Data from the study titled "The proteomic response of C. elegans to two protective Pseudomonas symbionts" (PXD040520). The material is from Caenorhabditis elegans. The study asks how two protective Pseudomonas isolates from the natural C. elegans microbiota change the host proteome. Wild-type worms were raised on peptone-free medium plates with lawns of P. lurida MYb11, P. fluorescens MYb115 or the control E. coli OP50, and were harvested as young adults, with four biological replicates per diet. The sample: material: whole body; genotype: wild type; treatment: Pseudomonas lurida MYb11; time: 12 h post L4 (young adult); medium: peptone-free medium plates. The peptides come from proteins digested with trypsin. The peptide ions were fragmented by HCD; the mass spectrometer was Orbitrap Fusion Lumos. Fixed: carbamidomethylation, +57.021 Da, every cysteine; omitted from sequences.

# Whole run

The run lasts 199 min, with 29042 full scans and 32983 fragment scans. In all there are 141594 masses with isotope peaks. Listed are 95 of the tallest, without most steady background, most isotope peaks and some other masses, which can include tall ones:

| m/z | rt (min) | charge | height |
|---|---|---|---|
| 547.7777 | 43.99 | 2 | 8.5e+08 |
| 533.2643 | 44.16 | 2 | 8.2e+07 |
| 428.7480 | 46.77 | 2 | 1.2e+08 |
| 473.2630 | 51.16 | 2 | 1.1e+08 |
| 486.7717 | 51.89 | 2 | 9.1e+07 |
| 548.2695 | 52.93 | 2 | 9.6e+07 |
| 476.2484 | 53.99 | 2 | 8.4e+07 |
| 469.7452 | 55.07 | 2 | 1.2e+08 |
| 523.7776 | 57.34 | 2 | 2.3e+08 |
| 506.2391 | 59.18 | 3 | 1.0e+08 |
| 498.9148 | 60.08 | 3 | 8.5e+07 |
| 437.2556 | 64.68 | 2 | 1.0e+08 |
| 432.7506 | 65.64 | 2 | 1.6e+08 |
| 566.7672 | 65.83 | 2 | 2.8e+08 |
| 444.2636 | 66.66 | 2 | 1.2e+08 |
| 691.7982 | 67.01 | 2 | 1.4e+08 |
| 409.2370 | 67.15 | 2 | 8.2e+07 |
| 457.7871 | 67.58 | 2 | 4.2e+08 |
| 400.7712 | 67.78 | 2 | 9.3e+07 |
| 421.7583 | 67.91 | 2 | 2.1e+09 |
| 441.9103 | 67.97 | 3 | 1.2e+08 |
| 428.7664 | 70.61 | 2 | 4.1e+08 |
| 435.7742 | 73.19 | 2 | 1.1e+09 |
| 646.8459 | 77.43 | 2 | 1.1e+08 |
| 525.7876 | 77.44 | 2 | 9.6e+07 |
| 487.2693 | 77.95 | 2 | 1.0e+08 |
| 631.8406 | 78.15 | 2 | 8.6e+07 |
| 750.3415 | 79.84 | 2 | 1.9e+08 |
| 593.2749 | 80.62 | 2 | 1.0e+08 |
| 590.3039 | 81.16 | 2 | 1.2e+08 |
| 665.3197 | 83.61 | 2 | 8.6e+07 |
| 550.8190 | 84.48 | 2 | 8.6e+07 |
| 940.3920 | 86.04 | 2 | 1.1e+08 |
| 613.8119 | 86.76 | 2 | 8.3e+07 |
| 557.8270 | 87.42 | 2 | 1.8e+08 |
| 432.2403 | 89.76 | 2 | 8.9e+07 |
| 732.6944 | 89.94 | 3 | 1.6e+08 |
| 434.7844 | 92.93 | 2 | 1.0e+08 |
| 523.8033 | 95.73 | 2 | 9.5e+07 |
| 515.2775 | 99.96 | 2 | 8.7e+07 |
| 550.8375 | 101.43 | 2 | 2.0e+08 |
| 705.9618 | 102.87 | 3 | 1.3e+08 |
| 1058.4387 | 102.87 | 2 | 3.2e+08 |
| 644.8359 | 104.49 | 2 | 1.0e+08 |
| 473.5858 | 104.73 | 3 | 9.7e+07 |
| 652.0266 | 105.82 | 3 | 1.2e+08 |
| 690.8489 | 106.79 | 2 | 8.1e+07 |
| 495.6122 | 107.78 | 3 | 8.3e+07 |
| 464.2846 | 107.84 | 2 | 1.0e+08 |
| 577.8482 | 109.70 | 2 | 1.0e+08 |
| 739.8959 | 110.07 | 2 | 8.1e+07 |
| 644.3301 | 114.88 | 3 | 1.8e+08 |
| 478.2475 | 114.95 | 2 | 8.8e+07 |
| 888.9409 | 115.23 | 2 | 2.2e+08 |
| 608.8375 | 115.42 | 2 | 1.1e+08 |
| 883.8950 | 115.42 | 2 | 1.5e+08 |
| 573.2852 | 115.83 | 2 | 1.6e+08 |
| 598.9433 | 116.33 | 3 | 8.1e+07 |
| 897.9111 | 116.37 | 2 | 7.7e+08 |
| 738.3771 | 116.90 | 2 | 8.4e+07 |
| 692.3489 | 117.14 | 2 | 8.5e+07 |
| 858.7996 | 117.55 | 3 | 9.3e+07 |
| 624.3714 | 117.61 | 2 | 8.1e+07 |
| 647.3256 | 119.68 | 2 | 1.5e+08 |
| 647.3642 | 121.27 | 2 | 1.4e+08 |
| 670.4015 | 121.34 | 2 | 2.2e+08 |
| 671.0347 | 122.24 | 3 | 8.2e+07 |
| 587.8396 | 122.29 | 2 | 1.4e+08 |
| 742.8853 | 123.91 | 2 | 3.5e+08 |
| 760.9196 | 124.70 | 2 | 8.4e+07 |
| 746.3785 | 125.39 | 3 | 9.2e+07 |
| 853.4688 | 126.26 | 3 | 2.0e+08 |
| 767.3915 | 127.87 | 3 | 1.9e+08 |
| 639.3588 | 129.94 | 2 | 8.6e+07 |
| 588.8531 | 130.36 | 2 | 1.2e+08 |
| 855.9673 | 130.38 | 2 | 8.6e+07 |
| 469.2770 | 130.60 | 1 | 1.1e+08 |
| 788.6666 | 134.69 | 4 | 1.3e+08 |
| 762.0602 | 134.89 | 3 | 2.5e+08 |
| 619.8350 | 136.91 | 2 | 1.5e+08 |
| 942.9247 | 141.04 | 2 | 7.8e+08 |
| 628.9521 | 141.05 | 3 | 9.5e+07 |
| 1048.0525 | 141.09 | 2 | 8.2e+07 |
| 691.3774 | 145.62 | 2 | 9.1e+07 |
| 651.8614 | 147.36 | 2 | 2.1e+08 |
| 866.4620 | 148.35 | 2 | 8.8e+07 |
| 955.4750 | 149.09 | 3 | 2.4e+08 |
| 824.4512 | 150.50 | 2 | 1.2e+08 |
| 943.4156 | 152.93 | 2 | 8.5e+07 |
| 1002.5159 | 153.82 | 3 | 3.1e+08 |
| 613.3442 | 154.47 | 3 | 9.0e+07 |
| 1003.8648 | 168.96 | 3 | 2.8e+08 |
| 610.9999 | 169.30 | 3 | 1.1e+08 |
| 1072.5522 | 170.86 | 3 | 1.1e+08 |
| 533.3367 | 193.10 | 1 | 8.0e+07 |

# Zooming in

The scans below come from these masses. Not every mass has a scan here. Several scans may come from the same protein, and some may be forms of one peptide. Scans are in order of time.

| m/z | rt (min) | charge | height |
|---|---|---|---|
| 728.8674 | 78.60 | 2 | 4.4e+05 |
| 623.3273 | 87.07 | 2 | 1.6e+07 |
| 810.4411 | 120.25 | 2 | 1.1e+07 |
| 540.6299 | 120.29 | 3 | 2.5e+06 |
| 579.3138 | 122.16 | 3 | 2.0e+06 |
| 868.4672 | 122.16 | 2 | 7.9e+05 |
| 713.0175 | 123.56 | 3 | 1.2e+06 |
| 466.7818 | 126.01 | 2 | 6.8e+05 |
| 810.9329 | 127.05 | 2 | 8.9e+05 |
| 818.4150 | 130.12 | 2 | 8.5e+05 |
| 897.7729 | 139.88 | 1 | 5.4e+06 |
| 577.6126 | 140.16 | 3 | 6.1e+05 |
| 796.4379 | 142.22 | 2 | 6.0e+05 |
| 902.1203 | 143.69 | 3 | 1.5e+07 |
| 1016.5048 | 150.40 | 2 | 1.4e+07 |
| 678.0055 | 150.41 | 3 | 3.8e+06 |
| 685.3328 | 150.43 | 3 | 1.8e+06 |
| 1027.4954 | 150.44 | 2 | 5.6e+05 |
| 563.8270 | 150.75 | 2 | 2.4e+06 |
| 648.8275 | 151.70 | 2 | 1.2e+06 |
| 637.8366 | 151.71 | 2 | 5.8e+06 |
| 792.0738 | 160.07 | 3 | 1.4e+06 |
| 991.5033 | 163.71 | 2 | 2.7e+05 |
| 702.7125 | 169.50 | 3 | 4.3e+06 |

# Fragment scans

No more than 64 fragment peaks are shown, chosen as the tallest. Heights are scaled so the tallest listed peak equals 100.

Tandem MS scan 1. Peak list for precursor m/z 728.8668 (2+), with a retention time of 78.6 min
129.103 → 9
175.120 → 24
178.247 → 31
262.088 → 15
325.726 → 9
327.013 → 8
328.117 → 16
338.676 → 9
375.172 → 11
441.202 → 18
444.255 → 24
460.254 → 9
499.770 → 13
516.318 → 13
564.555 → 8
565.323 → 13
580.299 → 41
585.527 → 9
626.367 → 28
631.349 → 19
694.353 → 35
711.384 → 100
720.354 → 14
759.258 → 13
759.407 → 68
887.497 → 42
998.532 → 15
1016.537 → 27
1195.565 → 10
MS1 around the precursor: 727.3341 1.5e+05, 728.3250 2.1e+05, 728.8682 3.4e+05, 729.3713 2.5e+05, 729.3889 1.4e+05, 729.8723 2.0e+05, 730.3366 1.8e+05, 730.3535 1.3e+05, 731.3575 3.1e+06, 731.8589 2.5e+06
Candidates:
1. [Gln->pyro-Glu]-QSELEKQDEIVR (99%)
Protein: F-actin-capping protein subunit beta (cap-2, P34686)
Peaks accounted for: 175.120 (y1), 328.117 (b3), 441.202 (b4), 444.255 (y7^2), 499.770 (y8-H2O^2), 516.318 (y4), 565.323 (y9^2), 631.349 (y5), 720.354 (p-NH3^2), 759.407 (y6), 887.497 (y7), 998.532 (y8-H2O), 1016.537 (y8)

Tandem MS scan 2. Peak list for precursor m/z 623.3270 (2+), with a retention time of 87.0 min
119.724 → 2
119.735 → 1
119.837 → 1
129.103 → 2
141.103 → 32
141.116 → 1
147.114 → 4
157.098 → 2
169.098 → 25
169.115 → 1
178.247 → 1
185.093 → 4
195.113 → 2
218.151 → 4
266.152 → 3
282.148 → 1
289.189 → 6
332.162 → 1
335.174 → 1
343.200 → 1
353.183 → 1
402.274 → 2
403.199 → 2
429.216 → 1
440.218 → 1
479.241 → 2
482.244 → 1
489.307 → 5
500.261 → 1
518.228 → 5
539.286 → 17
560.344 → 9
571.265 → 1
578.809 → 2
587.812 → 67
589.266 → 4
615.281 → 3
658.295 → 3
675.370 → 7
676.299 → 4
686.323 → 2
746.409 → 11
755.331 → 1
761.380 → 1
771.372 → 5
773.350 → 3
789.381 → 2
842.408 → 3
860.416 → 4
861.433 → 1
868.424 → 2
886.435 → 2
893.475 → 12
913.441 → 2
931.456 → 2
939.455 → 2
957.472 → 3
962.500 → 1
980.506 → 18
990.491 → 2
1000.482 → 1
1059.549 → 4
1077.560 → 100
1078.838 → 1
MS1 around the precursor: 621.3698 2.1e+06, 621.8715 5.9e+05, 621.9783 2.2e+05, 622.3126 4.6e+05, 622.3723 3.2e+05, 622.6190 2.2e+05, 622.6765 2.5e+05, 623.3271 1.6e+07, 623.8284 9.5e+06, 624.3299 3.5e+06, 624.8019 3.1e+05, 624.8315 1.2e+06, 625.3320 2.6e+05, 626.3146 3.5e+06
Candidates:
1. APPSFADASIAAK (99%)
Protein: F-ATPase gamma subunit (CELE_Y69A2AR.18, Q95XJ0)
Peaks accounted for: 129.103 (y1-H2O), 141.103 (a2), 147.114 (y1), 157.098 (int. PS-CO), 169.098 (b2), 185.093 (int. PS), 195.113 (int. PP), 218.151 (y2), 266.152 (b3), 282.148 (int. PPS), 289.189 (y3), 332.162 (int. PSF), 335.174 (b4-H2O), 343.200 (int. ASIA), 353.183 (b4), 402.274 (y4), 403.199 (int. PSFA), 429.216 (int. PPSF), 482.244 (b5-H2O), 489.307 (y5), 518.228 (int. PSFAD), 539.286 (y11^2), 560.344 (y6), 578.809 (y12-H2O^2), 587.812 (y12^2), 589.266 (int. PSFADA), 615.281 (int. PPSFAD), 675.370 (y7), 686.323 (b7), 746.409 (y8), 893.475 (y9), 939.455 (b10-H2O), 957.472 (b10), 962.500 (y10-H2O), 980.506 (y10), 1059.549 (y11-H2O), 1077.560 (y11)

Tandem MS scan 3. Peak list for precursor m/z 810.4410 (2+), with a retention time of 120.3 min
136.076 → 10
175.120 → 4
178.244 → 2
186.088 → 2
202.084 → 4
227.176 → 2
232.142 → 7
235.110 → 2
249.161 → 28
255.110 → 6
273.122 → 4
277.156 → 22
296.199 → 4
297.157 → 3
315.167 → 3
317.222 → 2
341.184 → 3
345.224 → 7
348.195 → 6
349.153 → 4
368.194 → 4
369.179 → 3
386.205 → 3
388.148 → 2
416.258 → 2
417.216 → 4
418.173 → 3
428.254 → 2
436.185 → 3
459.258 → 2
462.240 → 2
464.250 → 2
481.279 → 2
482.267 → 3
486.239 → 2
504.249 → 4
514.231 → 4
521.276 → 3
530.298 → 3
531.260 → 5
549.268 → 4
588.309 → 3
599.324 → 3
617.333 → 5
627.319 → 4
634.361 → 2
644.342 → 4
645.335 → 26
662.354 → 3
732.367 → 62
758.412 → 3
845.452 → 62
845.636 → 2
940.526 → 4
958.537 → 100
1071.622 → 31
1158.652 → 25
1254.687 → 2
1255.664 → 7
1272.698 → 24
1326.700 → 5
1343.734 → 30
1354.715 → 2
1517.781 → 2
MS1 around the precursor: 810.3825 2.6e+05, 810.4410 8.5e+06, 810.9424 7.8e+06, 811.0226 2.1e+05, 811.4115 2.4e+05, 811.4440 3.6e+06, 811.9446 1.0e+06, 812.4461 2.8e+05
Candidates:
1. LYANSILLSGNEIGR (99%)
Protein: F-ATPase gamma subunit (CELE_Y69A2AR.18, Q95XJ0)
Peaks accounted for: 136.076 (Imm-Y), 175.120 (y1), 186.088 (int. AN), 202.084 (int. NS), 227.176 (int. IL), 232.142 (y2), 235.110 (int. YA), 249.161 (a2), 255.110 (int. ANS-H2O), 273.122 (int. ANS), 277.156 (b2), 297.157 (int. NSI-H2O), 315.167 (int. NSI), 345.224 (y3), 348.195 (b3), 349.153 (int. YAN), 386.205 (int. ANSI), 388.148 (int. SGNE), 428.254 (int. NSIL), 436.185 (int. YANS), 462.240 (b4), 521.276 (a5), 531.260 (b5-H2O), 549.268 (b5), 588.309 (y5), 627.319 (y6-H2O), 634.361 (a6), 644.342 (b6-H2O), 645.335 (y6), 662.354 (b6), 732.367 (y7), 758.412 (b7-NH3), 845.452 (y8), 940.526 (y9-H2O), 958.537 (y9), 1071.622 (y10), 1158.652 (y11), 1254.687 (y12-H2O), 1255.664 (y12-NH3), 1272.698 (y12), 1326.700 (y13-NH3), 1343.734 (y13)

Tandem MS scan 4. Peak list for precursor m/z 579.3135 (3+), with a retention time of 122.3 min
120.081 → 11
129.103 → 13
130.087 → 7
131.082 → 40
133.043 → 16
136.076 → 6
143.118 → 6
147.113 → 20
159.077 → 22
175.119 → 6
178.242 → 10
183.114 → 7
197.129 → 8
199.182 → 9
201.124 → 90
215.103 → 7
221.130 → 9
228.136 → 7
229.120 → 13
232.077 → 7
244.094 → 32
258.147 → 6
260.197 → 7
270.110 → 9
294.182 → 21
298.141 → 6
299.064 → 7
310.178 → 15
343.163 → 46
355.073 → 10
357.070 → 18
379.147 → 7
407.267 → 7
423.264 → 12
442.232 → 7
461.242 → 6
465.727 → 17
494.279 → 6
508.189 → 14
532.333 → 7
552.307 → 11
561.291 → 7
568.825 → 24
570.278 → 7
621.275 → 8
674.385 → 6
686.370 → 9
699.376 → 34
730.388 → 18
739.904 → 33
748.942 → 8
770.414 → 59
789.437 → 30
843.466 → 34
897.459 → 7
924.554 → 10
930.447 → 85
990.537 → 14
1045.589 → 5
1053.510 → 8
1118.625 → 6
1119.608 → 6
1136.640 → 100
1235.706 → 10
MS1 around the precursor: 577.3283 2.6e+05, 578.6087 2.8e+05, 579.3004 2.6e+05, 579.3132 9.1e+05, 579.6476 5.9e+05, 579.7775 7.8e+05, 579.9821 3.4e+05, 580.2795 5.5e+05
Candidates:
1. SAVDQVPDKEFLIFK (99%)
Protein: Medium-chain acyl-CoA ligase ACSF2, mitochondrial (acs-1, Q9UAV8)
Peaks accounted for: 120.081 (Imm-F), 129.103 (y1-H2O), 130.087 (y1-NH3), 131.082 (a2), 147.113 (y1), 159.077 (b2), 258.147 (b3), 294.182 (y2), 343.163 (int. VDQ), 407.267 (y3), 442.232 (int. VDQV), 568.825 (y9^2), 739.904 (y12^2), 789.437 (y13^2), 924.554 (y7), 1118.625 (y9-H2O), 1119.608 (y9-NH3), 1136.640 (y9), 1235.706 (y10)

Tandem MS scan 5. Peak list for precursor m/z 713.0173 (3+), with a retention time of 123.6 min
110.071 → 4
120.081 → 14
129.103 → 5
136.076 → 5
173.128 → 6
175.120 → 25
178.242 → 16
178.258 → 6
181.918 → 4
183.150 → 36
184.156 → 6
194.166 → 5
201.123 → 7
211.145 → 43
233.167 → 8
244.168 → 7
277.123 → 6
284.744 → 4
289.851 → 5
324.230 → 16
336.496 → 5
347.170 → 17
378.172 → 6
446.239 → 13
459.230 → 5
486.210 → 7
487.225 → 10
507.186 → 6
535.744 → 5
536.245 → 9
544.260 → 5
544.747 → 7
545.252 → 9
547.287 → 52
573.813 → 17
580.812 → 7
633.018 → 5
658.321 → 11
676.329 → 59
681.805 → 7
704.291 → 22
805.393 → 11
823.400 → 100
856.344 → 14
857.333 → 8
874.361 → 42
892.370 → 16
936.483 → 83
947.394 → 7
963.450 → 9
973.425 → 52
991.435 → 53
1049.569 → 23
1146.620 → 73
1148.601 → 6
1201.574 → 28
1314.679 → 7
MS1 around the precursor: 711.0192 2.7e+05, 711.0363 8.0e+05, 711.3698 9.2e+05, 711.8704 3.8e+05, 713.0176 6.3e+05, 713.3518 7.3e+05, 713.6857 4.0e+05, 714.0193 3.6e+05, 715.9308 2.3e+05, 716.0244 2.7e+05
Candidates:
1. SYVHGCSTVPLLFETVGDR (99%)
Protein: Medium-chain acyl-CoA ligase ACSF2, mitochondrial (acs-1, Q9UAV8)
Peaks accounted for: 110.071 (Imm-H), 120.081 (Imm-F), 136.076 (Imm-Y), 173.128 (int. TV-CO), 175.120 (y1), 183.150 (int. PL-CO), 201.123 (int. TV), 211.145 (int. PL), 324.230 (int. PLL), 347.170 (y3), 446.239 (y4), 535.744 (b10-H2O^2), 544.260 (b5), 544.747 (b10^2), 545.252 (b10^2 13C), 547.287 (y5), 573.813 (y10^2), 658.321 (y6-H2O), 676.329 (y6), 704.291 (b6), 805.393 (y7-H2O), 823.400 (y7), 874.361 (b8-H2O), 892.370 (b8), 936.483 (y8), 973.425 (b9-H2O), 991.435 (b9), 1049.569 (y9), 1146.620 (y10), 1201.574 (b11)

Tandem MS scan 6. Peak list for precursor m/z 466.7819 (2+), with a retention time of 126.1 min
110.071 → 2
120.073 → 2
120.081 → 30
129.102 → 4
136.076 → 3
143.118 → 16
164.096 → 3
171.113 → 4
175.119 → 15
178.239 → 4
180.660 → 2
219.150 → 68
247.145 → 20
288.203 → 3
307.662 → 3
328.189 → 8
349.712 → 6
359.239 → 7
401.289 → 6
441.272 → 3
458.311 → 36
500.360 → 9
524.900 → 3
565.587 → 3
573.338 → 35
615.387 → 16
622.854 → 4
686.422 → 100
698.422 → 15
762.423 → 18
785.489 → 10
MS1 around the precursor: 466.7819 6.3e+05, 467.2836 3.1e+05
Candidates:
1. FVLDVLAR (99%)
Protein: Nucleolar complex protein 2 homolog (pro-2, O17580)
Peaks accounted for: 120.081 (Imm-F), 175.119 (y1), 219.150 (a2), 247.145 (b2), 328.189 (int. VLD), 359.239 (y3), 441.272 (int. LDVL), 458.311 (y4), 573.338 (y5), 686.422 (y6), 785.489 (y7)

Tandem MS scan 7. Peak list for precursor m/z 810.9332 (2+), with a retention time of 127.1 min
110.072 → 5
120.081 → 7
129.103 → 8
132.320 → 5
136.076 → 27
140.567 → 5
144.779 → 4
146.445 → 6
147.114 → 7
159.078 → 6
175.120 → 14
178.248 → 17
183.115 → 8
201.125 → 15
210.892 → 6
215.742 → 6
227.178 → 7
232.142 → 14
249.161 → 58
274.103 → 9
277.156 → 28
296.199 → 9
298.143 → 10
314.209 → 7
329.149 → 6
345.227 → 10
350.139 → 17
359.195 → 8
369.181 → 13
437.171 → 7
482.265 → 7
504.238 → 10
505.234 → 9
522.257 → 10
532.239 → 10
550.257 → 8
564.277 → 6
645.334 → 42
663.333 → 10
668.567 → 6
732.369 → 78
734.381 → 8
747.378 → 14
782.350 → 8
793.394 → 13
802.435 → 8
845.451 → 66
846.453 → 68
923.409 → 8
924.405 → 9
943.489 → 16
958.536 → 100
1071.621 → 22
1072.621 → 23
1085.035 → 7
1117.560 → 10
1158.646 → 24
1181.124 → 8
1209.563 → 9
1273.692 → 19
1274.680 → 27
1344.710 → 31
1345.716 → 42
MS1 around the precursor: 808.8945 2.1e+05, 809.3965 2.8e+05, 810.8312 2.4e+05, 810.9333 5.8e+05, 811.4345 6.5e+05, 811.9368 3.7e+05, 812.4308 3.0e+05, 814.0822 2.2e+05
Compared with scan 3, this peptide measures about 0.98 Da heavier. The peaks in common include that scan's y2, y3, y6, y7, y8, y9, y10 and y11. Moved by the same mass: scan 3's b5 to 550.257, b6 to 663.333, y12 to 1273.692, y13 to 1344.710.
Candidates:
1. LYAN[Deamidated]SILLSGNEIGR (99%)
Protein: F-ATPase gamma subunit (CELE_Y69A2AR.18, Q95XJ0)
Peaks accounted for: 136.076 (Imm-Y), 175.120 (y1), 183.115 (int. SI-H2O), 201.125 (int. SI), 227.178 (int. IL), 232.142 (y2), 249.161 (a2), 274.103 (int. AN[Deamidated]S), 277.156 (b2), 296.199 (int. SIL-H2O), 314.209 (int. SIL), 345.227 (y3), 350.139 (int. YAN[Deamidated]), 437.171 (int. YAN[Deamidated]S), 522.257 (a5), 532.239 (b5-H2O), 550.257 (b5), 645.334 (y6), 663.333 (b6), 732.369 (y7), 845.451 (y8), 846.453 (y8 13C), 958.536 (y9), 1071.621 (y10), 1072.621 (y10 13C), 1158.646 (y11), 1273.692 (y12), 1344.710 (y13), 1345.716 (y13 13C)

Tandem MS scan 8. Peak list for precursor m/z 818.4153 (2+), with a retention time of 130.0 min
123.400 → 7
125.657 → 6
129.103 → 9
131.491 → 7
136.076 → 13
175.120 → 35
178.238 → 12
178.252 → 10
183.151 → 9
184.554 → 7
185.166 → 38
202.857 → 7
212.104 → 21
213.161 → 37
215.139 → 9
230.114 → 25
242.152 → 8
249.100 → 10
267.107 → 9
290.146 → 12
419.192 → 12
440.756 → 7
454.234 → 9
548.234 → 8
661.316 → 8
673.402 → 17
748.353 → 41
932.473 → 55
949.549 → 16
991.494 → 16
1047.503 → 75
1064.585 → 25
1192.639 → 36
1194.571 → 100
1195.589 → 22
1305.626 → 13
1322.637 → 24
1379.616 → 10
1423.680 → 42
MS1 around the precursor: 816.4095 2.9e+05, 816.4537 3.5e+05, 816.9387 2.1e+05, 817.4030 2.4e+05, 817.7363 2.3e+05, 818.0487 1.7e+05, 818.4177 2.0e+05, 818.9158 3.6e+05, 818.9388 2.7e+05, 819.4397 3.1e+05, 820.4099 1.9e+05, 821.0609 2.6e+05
Candidates:
1. VLTQFDIASLEEDR (99%)
Protein: Medium-chain acyl-CoA ligase ACSF2, mitochondrial (acs-1, Q9UAV8)
Peaks accounted for: 175.120 (y1), 185.166 (a2), 212.104 (int. TQ-H2O), 213.161 (b2), 215.139 (int. LT), 230.114 (int. TQ), 290.146 (y2), 419.192 (y3), 548.234 (y4), 661.316 (y5), 748.353 (y6), 932.473 (y8), 1047.503 (y9), 1194.571 (y10), 1322.637 (y11), 1423.680 (y12)

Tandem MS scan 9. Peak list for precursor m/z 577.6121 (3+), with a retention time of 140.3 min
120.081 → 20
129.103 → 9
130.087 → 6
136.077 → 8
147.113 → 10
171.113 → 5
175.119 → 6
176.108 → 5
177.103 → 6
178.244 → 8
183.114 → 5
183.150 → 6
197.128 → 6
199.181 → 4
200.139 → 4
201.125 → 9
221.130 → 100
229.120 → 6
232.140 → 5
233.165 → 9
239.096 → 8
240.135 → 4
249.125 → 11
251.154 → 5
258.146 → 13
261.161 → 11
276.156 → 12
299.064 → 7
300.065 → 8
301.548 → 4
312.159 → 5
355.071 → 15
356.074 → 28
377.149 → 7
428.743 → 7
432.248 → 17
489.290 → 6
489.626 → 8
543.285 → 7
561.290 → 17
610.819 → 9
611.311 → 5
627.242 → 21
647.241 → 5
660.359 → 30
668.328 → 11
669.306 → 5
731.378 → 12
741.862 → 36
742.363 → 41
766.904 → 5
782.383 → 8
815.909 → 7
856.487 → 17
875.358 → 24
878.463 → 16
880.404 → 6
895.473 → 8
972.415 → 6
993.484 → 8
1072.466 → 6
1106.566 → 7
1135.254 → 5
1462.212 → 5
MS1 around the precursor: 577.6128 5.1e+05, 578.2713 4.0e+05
Candidates:
1. TFFDNIDPVVEGVEK plus a sodium ion in place of a proton (+21.982 Da), site not determined (90%)
Protein: F-ATPase gamma subunit (CELE_Y69A2AR.18, Q95XJ0)
Peaks accounted for: 120.081 (Imm-F), 129.103 (y1-H2O), 130.087 (y1-NH3), 147.113 (y1), 197.128 (int. PV), 201.125 (int. VE-CO), 221.130 (a2), 229.120 (int. VE), 249.125 (b2), 258.146 (y2-H2O), 276.156 (y2), 377.149 (int. FDN), 428.743 (y8^2), 432.248 (y4), 543.285 (y5-H2O), 561.290 (y5), 610.819 (y11^2), 660.359 (y6), 668.328 (y12^2), 741.862 (y13^2), 742.363 (y13^2 13C), 856.487 (y8), 875.358 (b7), 972.415 (b8), 993.484 (y9), 1106.566 (y10)

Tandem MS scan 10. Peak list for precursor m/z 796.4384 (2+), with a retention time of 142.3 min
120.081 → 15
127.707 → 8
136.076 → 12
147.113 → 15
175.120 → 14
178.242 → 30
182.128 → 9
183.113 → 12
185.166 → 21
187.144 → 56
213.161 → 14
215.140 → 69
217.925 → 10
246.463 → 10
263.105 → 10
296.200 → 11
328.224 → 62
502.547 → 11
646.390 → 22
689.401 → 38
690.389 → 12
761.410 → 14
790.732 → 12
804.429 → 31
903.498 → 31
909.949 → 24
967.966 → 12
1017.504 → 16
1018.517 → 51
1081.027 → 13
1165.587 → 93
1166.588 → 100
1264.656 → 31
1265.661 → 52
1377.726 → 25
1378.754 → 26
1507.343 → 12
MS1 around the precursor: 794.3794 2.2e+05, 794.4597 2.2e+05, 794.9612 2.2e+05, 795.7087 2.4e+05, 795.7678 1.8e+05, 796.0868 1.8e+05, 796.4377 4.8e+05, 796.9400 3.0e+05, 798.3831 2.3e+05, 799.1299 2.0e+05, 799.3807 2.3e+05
Candidates:
1. TILVFDVDGTLTAAR (99%)
Protein: Probable phosphomannomutase (F52B11.2, Q9XUE6)
Peaks accounted for: 120.081 (Imm-F), 175.120 (y1), 185.166 (int. LV-CO), 187.144 (a2), 213.161 (int. LV), 215.140 (b2), 263.105 (int. FD), 328.224 (b3), 689.401 (y7), 804.429 (y8), 903.498 (b8), 1018.517 (y10), 1165.587 (y11), 1166.588 (y11 13C), 1264.656 (y12), 1377.726 (y13)

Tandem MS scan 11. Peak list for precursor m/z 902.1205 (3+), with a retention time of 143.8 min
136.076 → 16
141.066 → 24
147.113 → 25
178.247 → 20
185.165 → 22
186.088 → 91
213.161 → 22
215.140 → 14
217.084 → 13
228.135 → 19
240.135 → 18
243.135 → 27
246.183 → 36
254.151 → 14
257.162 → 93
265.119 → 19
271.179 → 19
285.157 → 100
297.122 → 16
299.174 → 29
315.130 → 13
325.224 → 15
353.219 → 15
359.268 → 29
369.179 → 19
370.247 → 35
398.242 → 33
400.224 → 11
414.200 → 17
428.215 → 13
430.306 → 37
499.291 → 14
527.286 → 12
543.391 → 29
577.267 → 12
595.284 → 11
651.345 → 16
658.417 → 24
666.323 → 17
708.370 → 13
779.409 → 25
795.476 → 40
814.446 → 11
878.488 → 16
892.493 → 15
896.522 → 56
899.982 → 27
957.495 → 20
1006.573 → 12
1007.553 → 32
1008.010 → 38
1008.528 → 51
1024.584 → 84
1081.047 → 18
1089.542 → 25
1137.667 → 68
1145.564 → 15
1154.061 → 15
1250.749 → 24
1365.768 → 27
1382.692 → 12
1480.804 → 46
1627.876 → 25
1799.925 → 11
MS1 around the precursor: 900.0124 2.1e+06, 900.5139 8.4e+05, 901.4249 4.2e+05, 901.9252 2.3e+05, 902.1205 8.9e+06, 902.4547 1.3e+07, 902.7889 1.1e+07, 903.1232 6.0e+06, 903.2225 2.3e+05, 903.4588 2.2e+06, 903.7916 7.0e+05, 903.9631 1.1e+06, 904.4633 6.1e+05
Candidates: none found

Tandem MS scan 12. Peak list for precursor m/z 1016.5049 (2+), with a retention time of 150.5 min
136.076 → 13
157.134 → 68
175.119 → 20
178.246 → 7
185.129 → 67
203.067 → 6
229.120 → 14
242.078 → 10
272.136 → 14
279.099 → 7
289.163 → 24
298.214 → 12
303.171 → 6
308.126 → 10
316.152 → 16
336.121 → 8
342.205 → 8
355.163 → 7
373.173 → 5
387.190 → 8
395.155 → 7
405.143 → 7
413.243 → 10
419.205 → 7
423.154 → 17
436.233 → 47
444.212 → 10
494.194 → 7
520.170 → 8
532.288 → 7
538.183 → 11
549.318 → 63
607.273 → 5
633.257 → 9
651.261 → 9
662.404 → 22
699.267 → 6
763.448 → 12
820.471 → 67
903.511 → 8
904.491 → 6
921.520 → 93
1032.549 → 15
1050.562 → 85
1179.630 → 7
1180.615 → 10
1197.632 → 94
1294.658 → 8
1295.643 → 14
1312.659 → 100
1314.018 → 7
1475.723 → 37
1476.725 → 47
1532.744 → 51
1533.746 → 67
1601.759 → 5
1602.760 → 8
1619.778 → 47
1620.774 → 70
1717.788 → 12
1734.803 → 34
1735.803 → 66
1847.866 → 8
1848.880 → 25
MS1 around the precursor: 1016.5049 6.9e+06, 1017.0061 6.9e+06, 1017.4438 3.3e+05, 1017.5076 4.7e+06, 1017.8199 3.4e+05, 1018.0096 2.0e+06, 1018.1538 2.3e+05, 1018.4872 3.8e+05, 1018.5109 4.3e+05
Candidates:
1. AILDSGYDFETGTILFNR (99%)
Protein: F-ATPase gamma subunit (CELE_Y69A2AR.18, Q95XJ0)
Peaks accounted for: 136.076 (Imm-Y), 157.134 (a2), 175.119 (y1), 185.129 (b2), 203.067 (int. DS), 229.120 (int. LD), 272.136 (y2-NH3), 279.099 (int. YD), 289.163 (y2), 298.214 (b3), 308.126 (int. SGY), 316.152 (int. LDS), 336.121 (int. GYD), 342.205 (int. ILD), 373.173 (int. LDSG), 413.243 (b4), 419.205 (y3-NH3), 423.154 (int. DSGY), 436.233 (y3), 532.288 (y4-NH3), 549.318 (y4), 662.404 (y5), 763.448 (y6), 820.471 (y7), 903.511 (y8-H2O), 904.491 (y8-NH3), 921.520 (y8), 1032.549 (y9-H2O), 1050.562 (y9), 1179.630 (y10-H2O), 1180.615 (y10-NH3), 1197.632 (y10), 1294.658 (y11-H2O), 1295.643 (y11-NH3), 1312.659 (y11), 1475.723 (y12), 1476.725 (y12 13C), 1532.744 (y13), 1533.746 (y13 13C), 1601.759 (y14-H2O), 1602.760 (y14-NH3), 1619.778 (y14), 1620.774 (y14 13C), 1717.788 (y15-NH3), 1734.803 (y15), 1735.803 (y15 13C)

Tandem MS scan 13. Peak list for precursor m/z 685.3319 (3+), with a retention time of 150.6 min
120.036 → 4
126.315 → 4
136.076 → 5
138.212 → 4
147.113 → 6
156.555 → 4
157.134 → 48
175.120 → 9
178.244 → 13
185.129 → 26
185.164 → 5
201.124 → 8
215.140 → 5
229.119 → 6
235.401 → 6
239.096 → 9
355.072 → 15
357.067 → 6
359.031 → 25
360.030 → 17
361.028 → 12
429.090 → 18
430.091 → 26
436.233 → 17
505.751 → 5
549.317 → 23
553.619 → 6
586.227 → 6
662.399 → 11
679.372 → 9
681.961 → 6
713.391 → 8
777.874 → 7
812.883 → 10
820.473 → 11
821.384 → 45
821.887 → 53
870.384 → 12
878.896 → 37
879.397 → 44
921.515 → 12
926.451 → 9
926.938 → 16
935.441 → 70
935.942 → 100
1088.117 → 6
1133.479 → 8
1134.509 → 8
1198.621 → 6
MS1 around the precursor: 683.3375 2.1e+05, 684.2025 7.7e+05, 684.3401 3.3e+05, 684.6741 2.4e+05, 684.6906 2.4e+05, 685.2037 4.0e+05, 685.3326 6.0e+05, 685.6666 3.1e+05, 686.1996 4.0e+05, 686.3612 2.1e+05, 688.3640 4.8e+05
Compared with scan 12, this peptide measures about 21.98 Da heavier. The peaks in common include that scan's b2, y1, y3, y4, y5, y7 and y8.
Candidates:
1. AILDSGYDFETGTILFNR with a sodium ion in place of a proton (+21.982 Da) (unlocalised) (90%)
Protein: F-ATPase gamma subunit (CELE_Y69A2AR.18, Q95XJ0)
Peaks accounted for: 136.076 (Imm-Y), 157.134 (a2), 175.120 (y1), 185.129 (b2), 201.124 (int. LD-CO), 215.140 (int. TI), 229.119 (int. LD), 436.233 (y3), 549.317 (y4), 662.399 (y5), 777.874 (y13^2), 820.473 (y7), 821.384 (y14^2), 821.887 (y14^2 13C), 870.384 (y15-NH3^2), 878.896 (y15^2), 879.397 (y15^2 13C), 921.515 (y8), 935.441 (y16^2), 935.942 (y16^2 13C), 1133.479 (b10)

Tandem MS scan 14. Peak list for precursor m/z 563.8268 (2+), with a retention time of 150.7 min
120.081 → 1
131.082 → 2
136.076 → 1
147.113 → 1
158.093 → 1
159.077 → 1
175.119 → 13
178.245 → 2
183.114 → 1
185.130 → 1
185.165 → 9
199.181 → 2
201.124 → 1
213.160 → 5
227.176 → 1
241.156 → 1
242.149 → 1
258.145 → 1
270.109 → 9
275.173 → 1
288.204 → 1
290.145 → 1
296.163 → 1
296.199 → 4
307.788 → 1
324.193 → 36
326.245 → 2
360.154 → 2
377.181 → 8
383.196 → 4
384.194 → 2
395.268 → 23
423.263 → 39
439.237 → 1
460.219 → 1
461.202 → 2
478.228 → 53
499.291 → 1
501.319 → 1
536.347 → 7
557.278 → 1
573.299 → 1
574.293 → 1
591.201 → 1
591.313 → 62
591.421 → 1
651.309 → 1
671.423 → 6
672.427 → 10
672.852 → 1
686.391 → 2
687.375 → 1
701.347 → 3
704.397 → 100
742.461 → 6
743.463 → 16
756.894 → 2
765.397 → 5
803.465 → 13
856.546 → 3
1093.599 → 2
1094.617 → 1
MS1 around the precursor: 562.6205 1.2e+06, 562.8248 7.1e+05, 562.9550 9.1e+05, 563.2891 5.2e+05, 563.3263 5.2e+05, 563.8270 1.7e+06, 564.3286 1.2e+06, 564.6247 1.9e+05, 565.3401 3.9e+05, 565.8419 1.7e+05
Candidates:
1. [Gln->pyro-Glu]-QVLVLITSDR (99%)
Protein: F-ATPase gamma subunit (CELE_Y69A2AR.18, Q95XJ0)
Peaks accounted for: 158.093 (y1-NH3), 175.119 (y1), 183.114 (a2), 185.165 (int. VL-CO), 199.181 (int. LI-CO), 213.160 (int. VL), 227.176 (int. LI), 290.145 (y2), 296.163 (y5^2), 296.199 (a3), 324.193 (b3), 326.245 (int. LVL), 360.154 (y3-NH3), 377.181 (y3), 395.268 (a4), 423.263 (b4), 460.219 (y4-H2O), 461.202 (y4-NH3), 478.228 (y4), 536.347 (b5), 573.299 (y5-H2O), 591.313 (y5), 686.391 (y6-H2O), 687.375 (y6-NH3), 704.397 (y6), 803.465 (y7)

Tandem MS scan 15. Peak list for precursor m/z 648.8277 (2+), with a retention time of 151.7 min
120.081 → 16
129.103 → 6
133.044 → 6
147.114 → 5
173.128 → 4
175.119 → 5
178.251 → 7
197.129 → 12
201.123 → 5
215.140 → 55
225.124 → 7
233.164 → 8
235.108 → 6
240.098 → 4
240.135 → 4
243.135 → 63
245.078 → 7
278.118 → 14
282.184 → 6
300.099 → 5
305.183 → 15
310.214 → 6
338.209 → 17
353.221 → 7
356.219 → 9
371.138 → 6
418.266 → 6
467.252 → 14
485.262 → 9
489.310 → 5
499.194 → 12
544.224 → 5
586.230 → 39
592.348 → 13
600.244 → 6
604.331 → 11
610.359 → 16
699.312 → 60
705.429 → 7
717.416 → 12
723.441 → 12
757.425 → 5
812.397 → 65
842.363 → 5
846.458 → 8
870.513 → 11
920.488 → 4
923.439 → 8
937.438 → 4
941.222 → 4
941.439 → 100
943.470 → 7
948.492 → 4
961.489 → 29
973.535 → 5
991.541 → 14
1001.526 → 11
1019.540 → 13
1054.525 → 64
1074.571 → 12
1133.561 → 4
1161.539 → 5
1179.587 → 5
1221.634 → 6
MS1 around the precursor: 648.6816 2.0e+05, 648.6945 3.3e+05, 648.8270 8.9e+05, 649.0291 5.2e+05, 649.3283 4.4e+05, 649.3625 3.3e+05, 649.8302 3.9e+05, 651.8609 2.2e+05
Candidates: unknown

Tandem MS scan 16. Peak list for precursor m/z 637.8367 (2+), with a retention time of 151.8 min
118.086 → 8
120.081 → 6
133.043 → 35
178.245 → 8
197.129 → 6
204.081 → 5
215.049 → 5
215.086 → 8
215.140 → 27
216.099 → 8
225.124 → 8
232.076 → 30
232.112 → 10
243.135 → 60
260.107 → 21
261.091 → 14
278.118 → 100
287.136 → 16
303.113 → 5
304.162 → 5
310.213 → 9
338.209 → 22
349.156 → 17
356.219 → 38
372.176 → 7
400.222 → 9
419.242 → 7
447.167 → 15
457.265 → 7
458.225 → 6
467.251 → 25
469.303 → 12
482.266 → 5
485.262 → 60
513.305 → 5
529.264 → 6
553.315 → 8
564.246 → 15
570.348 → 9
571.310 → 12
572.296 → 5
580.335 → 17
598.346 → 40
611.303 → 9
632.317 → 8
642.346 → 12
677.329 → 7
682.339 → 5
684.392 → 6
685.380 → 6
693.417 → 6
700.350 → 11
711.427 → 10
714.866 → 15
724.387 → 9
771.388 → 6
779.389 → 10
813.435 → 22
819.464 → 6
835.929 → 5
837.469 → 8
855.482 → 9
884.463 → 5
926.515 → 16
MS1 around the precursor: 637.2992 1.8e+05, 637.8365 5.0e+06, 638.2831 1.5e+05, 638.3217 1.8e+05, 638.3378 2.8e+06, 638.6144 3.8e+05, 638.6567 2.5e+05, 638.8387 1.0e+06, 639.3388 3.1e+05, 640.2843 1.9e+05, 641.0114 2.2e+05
Candidates:
1. ELIEIISGAACV (99%)
Protein: F-ATPase gamma subunit (CELE_Y69A2AR.18, Q95XJ0)
Peaks accounted for: 118.086 (y1), 133.043 (Imm-C(cam)), 204.081 (int. AC-CO), 215.140 (a2), 216.099 (int. SGA), 225.124 (b2-H2O), 232.076 (int. AC), 243.135 (b2), 260.107 (y2-H2O), 278.118 (y2), 287.136 (int. SGAA), 303.113 (int. AAC), 338.209 (b3-H2O), 349.156 (y3), 356.219 (b3), 457.265 (a4), 467.251 (b4-H2O), 469.303 (int. LIEI), 485.262 (b4), 564.246 (y6), 570.348 (a5), 580.335 (b5-H2O), 598.346 (b5), 677.329 (y7), 693.417 (b6-H2O), 711.427 (b6), 837.469 (b8-H2O), 855.482 (b8), 926.515 (b9)

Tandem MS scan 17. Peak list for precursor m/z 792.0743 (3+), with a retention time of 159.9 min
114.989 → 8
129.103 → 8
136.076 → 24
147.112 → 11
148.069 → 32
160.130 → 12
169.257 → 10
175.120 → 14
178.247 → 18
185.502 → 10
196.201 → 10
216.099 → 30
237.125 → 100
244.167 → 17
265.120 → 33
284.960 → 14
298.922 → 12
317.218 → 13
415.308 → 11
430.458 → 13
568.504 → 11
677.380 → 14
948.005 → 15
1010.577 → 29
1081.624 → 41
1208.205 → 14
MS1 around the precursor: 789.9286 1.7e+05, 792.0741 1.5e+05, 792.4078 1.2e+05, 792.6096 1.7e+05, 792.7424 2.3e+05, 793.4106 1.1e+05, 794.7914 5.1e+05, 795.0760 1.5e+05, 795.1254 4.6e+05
Candidates:
1. TYSQVATDAENLACGLLHLGLK (90%)
Protein: Medium-chain acyl-CoA ligase ACSF2, mitochondrial (acs-1, Q9UAV8)
Peaks accounted for: 129.103 (y1-H2O), 136.076 (Imm-Y), 147.112 (y1), 216.099 (int. SQ), 237.125 (a2), 265.120 (b2), 317.218 (y3), 948.005 (y18^2), 1010.577 (y9), 1081.624 (y10)

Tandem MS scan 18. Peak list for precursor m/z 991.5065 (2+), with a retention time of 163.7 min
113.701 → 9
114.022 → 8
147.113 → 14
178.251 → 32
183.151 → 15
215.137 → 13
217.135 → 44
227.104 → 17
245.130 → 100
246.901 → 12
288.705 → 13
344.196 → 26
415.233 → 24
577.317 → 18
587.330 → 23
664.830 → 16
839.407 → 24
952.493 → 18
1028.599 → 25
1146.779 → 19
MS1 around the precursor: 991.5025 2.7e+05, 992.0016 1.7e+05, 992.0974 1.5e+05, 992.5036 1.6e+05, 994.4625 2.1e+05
Candidates: no reliable match

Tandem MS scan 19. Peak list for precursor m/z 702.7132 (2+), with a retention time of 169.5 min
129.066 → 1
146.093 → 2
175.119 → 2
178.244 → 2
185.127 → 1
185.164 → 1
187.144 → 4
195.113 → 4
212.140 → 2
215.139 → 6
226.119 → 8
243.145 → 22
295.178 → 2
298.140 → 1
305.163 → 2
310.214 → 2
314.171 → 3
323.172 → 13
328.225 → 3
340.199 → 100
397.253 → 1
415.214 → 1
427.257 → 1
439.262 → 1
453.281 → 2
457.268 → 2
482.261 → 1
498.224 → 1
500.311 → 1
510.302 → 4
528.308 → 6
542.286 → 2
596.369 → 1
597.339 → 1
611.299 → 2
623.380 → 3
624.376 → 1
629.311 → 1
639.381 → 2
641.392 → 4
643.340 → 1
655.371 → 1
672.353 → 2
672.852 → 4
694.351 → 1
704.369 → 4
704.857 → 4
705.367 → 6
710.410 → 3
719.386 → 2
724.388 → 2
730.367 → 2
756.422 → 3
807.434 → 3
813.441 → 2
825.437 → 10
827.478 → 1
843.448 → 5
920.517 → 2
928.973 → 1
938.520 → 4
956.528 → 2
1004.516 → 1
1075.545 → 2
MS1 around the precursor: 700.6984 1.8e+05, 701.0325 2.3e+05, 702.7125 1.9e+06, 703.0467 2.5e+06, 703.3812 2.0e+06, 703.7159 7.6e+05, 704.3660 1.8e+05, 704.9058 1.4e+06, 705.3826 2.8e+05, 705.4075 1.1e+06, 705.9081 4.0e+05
Candidates: no peptide assigned

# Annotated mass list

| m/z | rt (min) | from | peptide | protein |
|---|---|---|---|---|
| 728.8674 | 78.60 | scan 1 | [Gln->pyro-Glu]-QSELEKQDEIVR | cap-2 |
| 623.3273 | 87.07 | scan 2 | APPSFADASIAAK | F-ATPase gamma subunit (Q95XJ0) |
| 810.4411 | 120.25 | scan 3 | LYANSILLSGNEIGR | F-ATPase gamma subunit (Q95XJ0) |
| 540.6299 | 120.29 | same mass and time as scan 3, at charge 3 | LYANSILLSGNEIGR | F-ATPase gamma subunit (Q95XJ0) |
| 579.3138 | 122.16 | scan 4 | SAVDQVPDKEFLIFK | acs-1 |
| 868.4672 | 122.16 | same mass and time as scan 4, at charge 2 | SAVDQVPDKEFLIFK | acs-1 |
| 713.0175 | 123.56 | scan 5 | SYVHGCSTVPLLFETVGDR | acs-1 |
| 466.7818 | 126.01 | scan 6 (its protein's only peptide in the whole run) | FVLDVLAR | pro-2 (rests on one peptide) |
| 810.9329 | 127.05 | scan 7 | LYAN[Deamidated]SILLSGNEIGR | F-ATPase gamma subunit (Q95XJ0) |
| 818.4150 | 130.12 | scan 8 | VLTQFDIASLEEDR | acs-1 |
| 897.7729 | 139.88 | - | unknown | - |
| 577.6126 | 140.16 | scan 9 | TFFDNIDPVVEGVEK with a sodium ion in place of a proton (+21.982 Da); the site is not settled | F-ATPase gamma subunit (Q95XJ0) |
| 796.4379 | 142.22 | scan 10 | TILVFDVDGTLTAAR | F52B11.2 |
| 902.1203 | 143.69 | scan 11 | unknown | - |
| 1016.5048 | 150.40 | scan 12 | AILDSGYDFETGTILFNR | F-ATPase gamma subunit (Q95XJ0) |
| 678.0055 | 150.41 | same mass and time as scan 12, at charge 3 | AILDSGYDFETGTILFNR | F-ATPase gamma subunit (Q95XJ0) |
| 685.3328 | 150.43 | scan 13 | AILDSGYDFETGTILFNR and a sodium ion in place of a proton (+21.982 Da), position not fixed by the fragments | F-ATPase gamma subunit (Q95XJ0) |
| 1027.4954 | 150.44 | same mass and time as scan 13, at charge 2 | AILDSGYDFETGTILFNR with a sodium ion in place of a proton (+21.982 Da) (unlocalised) | F-ATPase gamma subunit (Q95XJ0) |
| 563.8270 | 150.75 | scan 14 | [Gln->pyro-Glu]-QVLVLITSDR | F-ATPase gamma subunit (Q95XJ0) |
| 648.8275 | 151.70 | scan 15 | unknown | - |
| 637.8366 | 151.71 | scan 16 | ELIEIISGAACV | F-ATPase gamma subunit (Q95XJ0) |
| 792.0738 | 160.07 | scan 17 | TYSQVATDAENLACGLLHLGLK | acs-1 |
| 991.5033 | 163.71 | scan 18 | unknown | - |
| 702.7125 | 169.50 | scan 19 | unknown | - |

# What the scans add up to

- Scans 2, 3, 7, 9, 12, 13, 14 and 16: 6 peptides of F-ATPase gamma subunit (CELE_Y69A2AR.18, Q95XJ0). These scans cover residues 75-89, 95-104, 146-191 and 288-299 of its 299 residues.
- Scans 4, 5, 8 and 17: 4 peptides of Medium-chain acyl-CoA ligase ACSF2, mitochondrial (acs-1, Q9UAV8). These scans cover residues 11-24, 53-71, 74-88 and 95-116 of its 623 residues.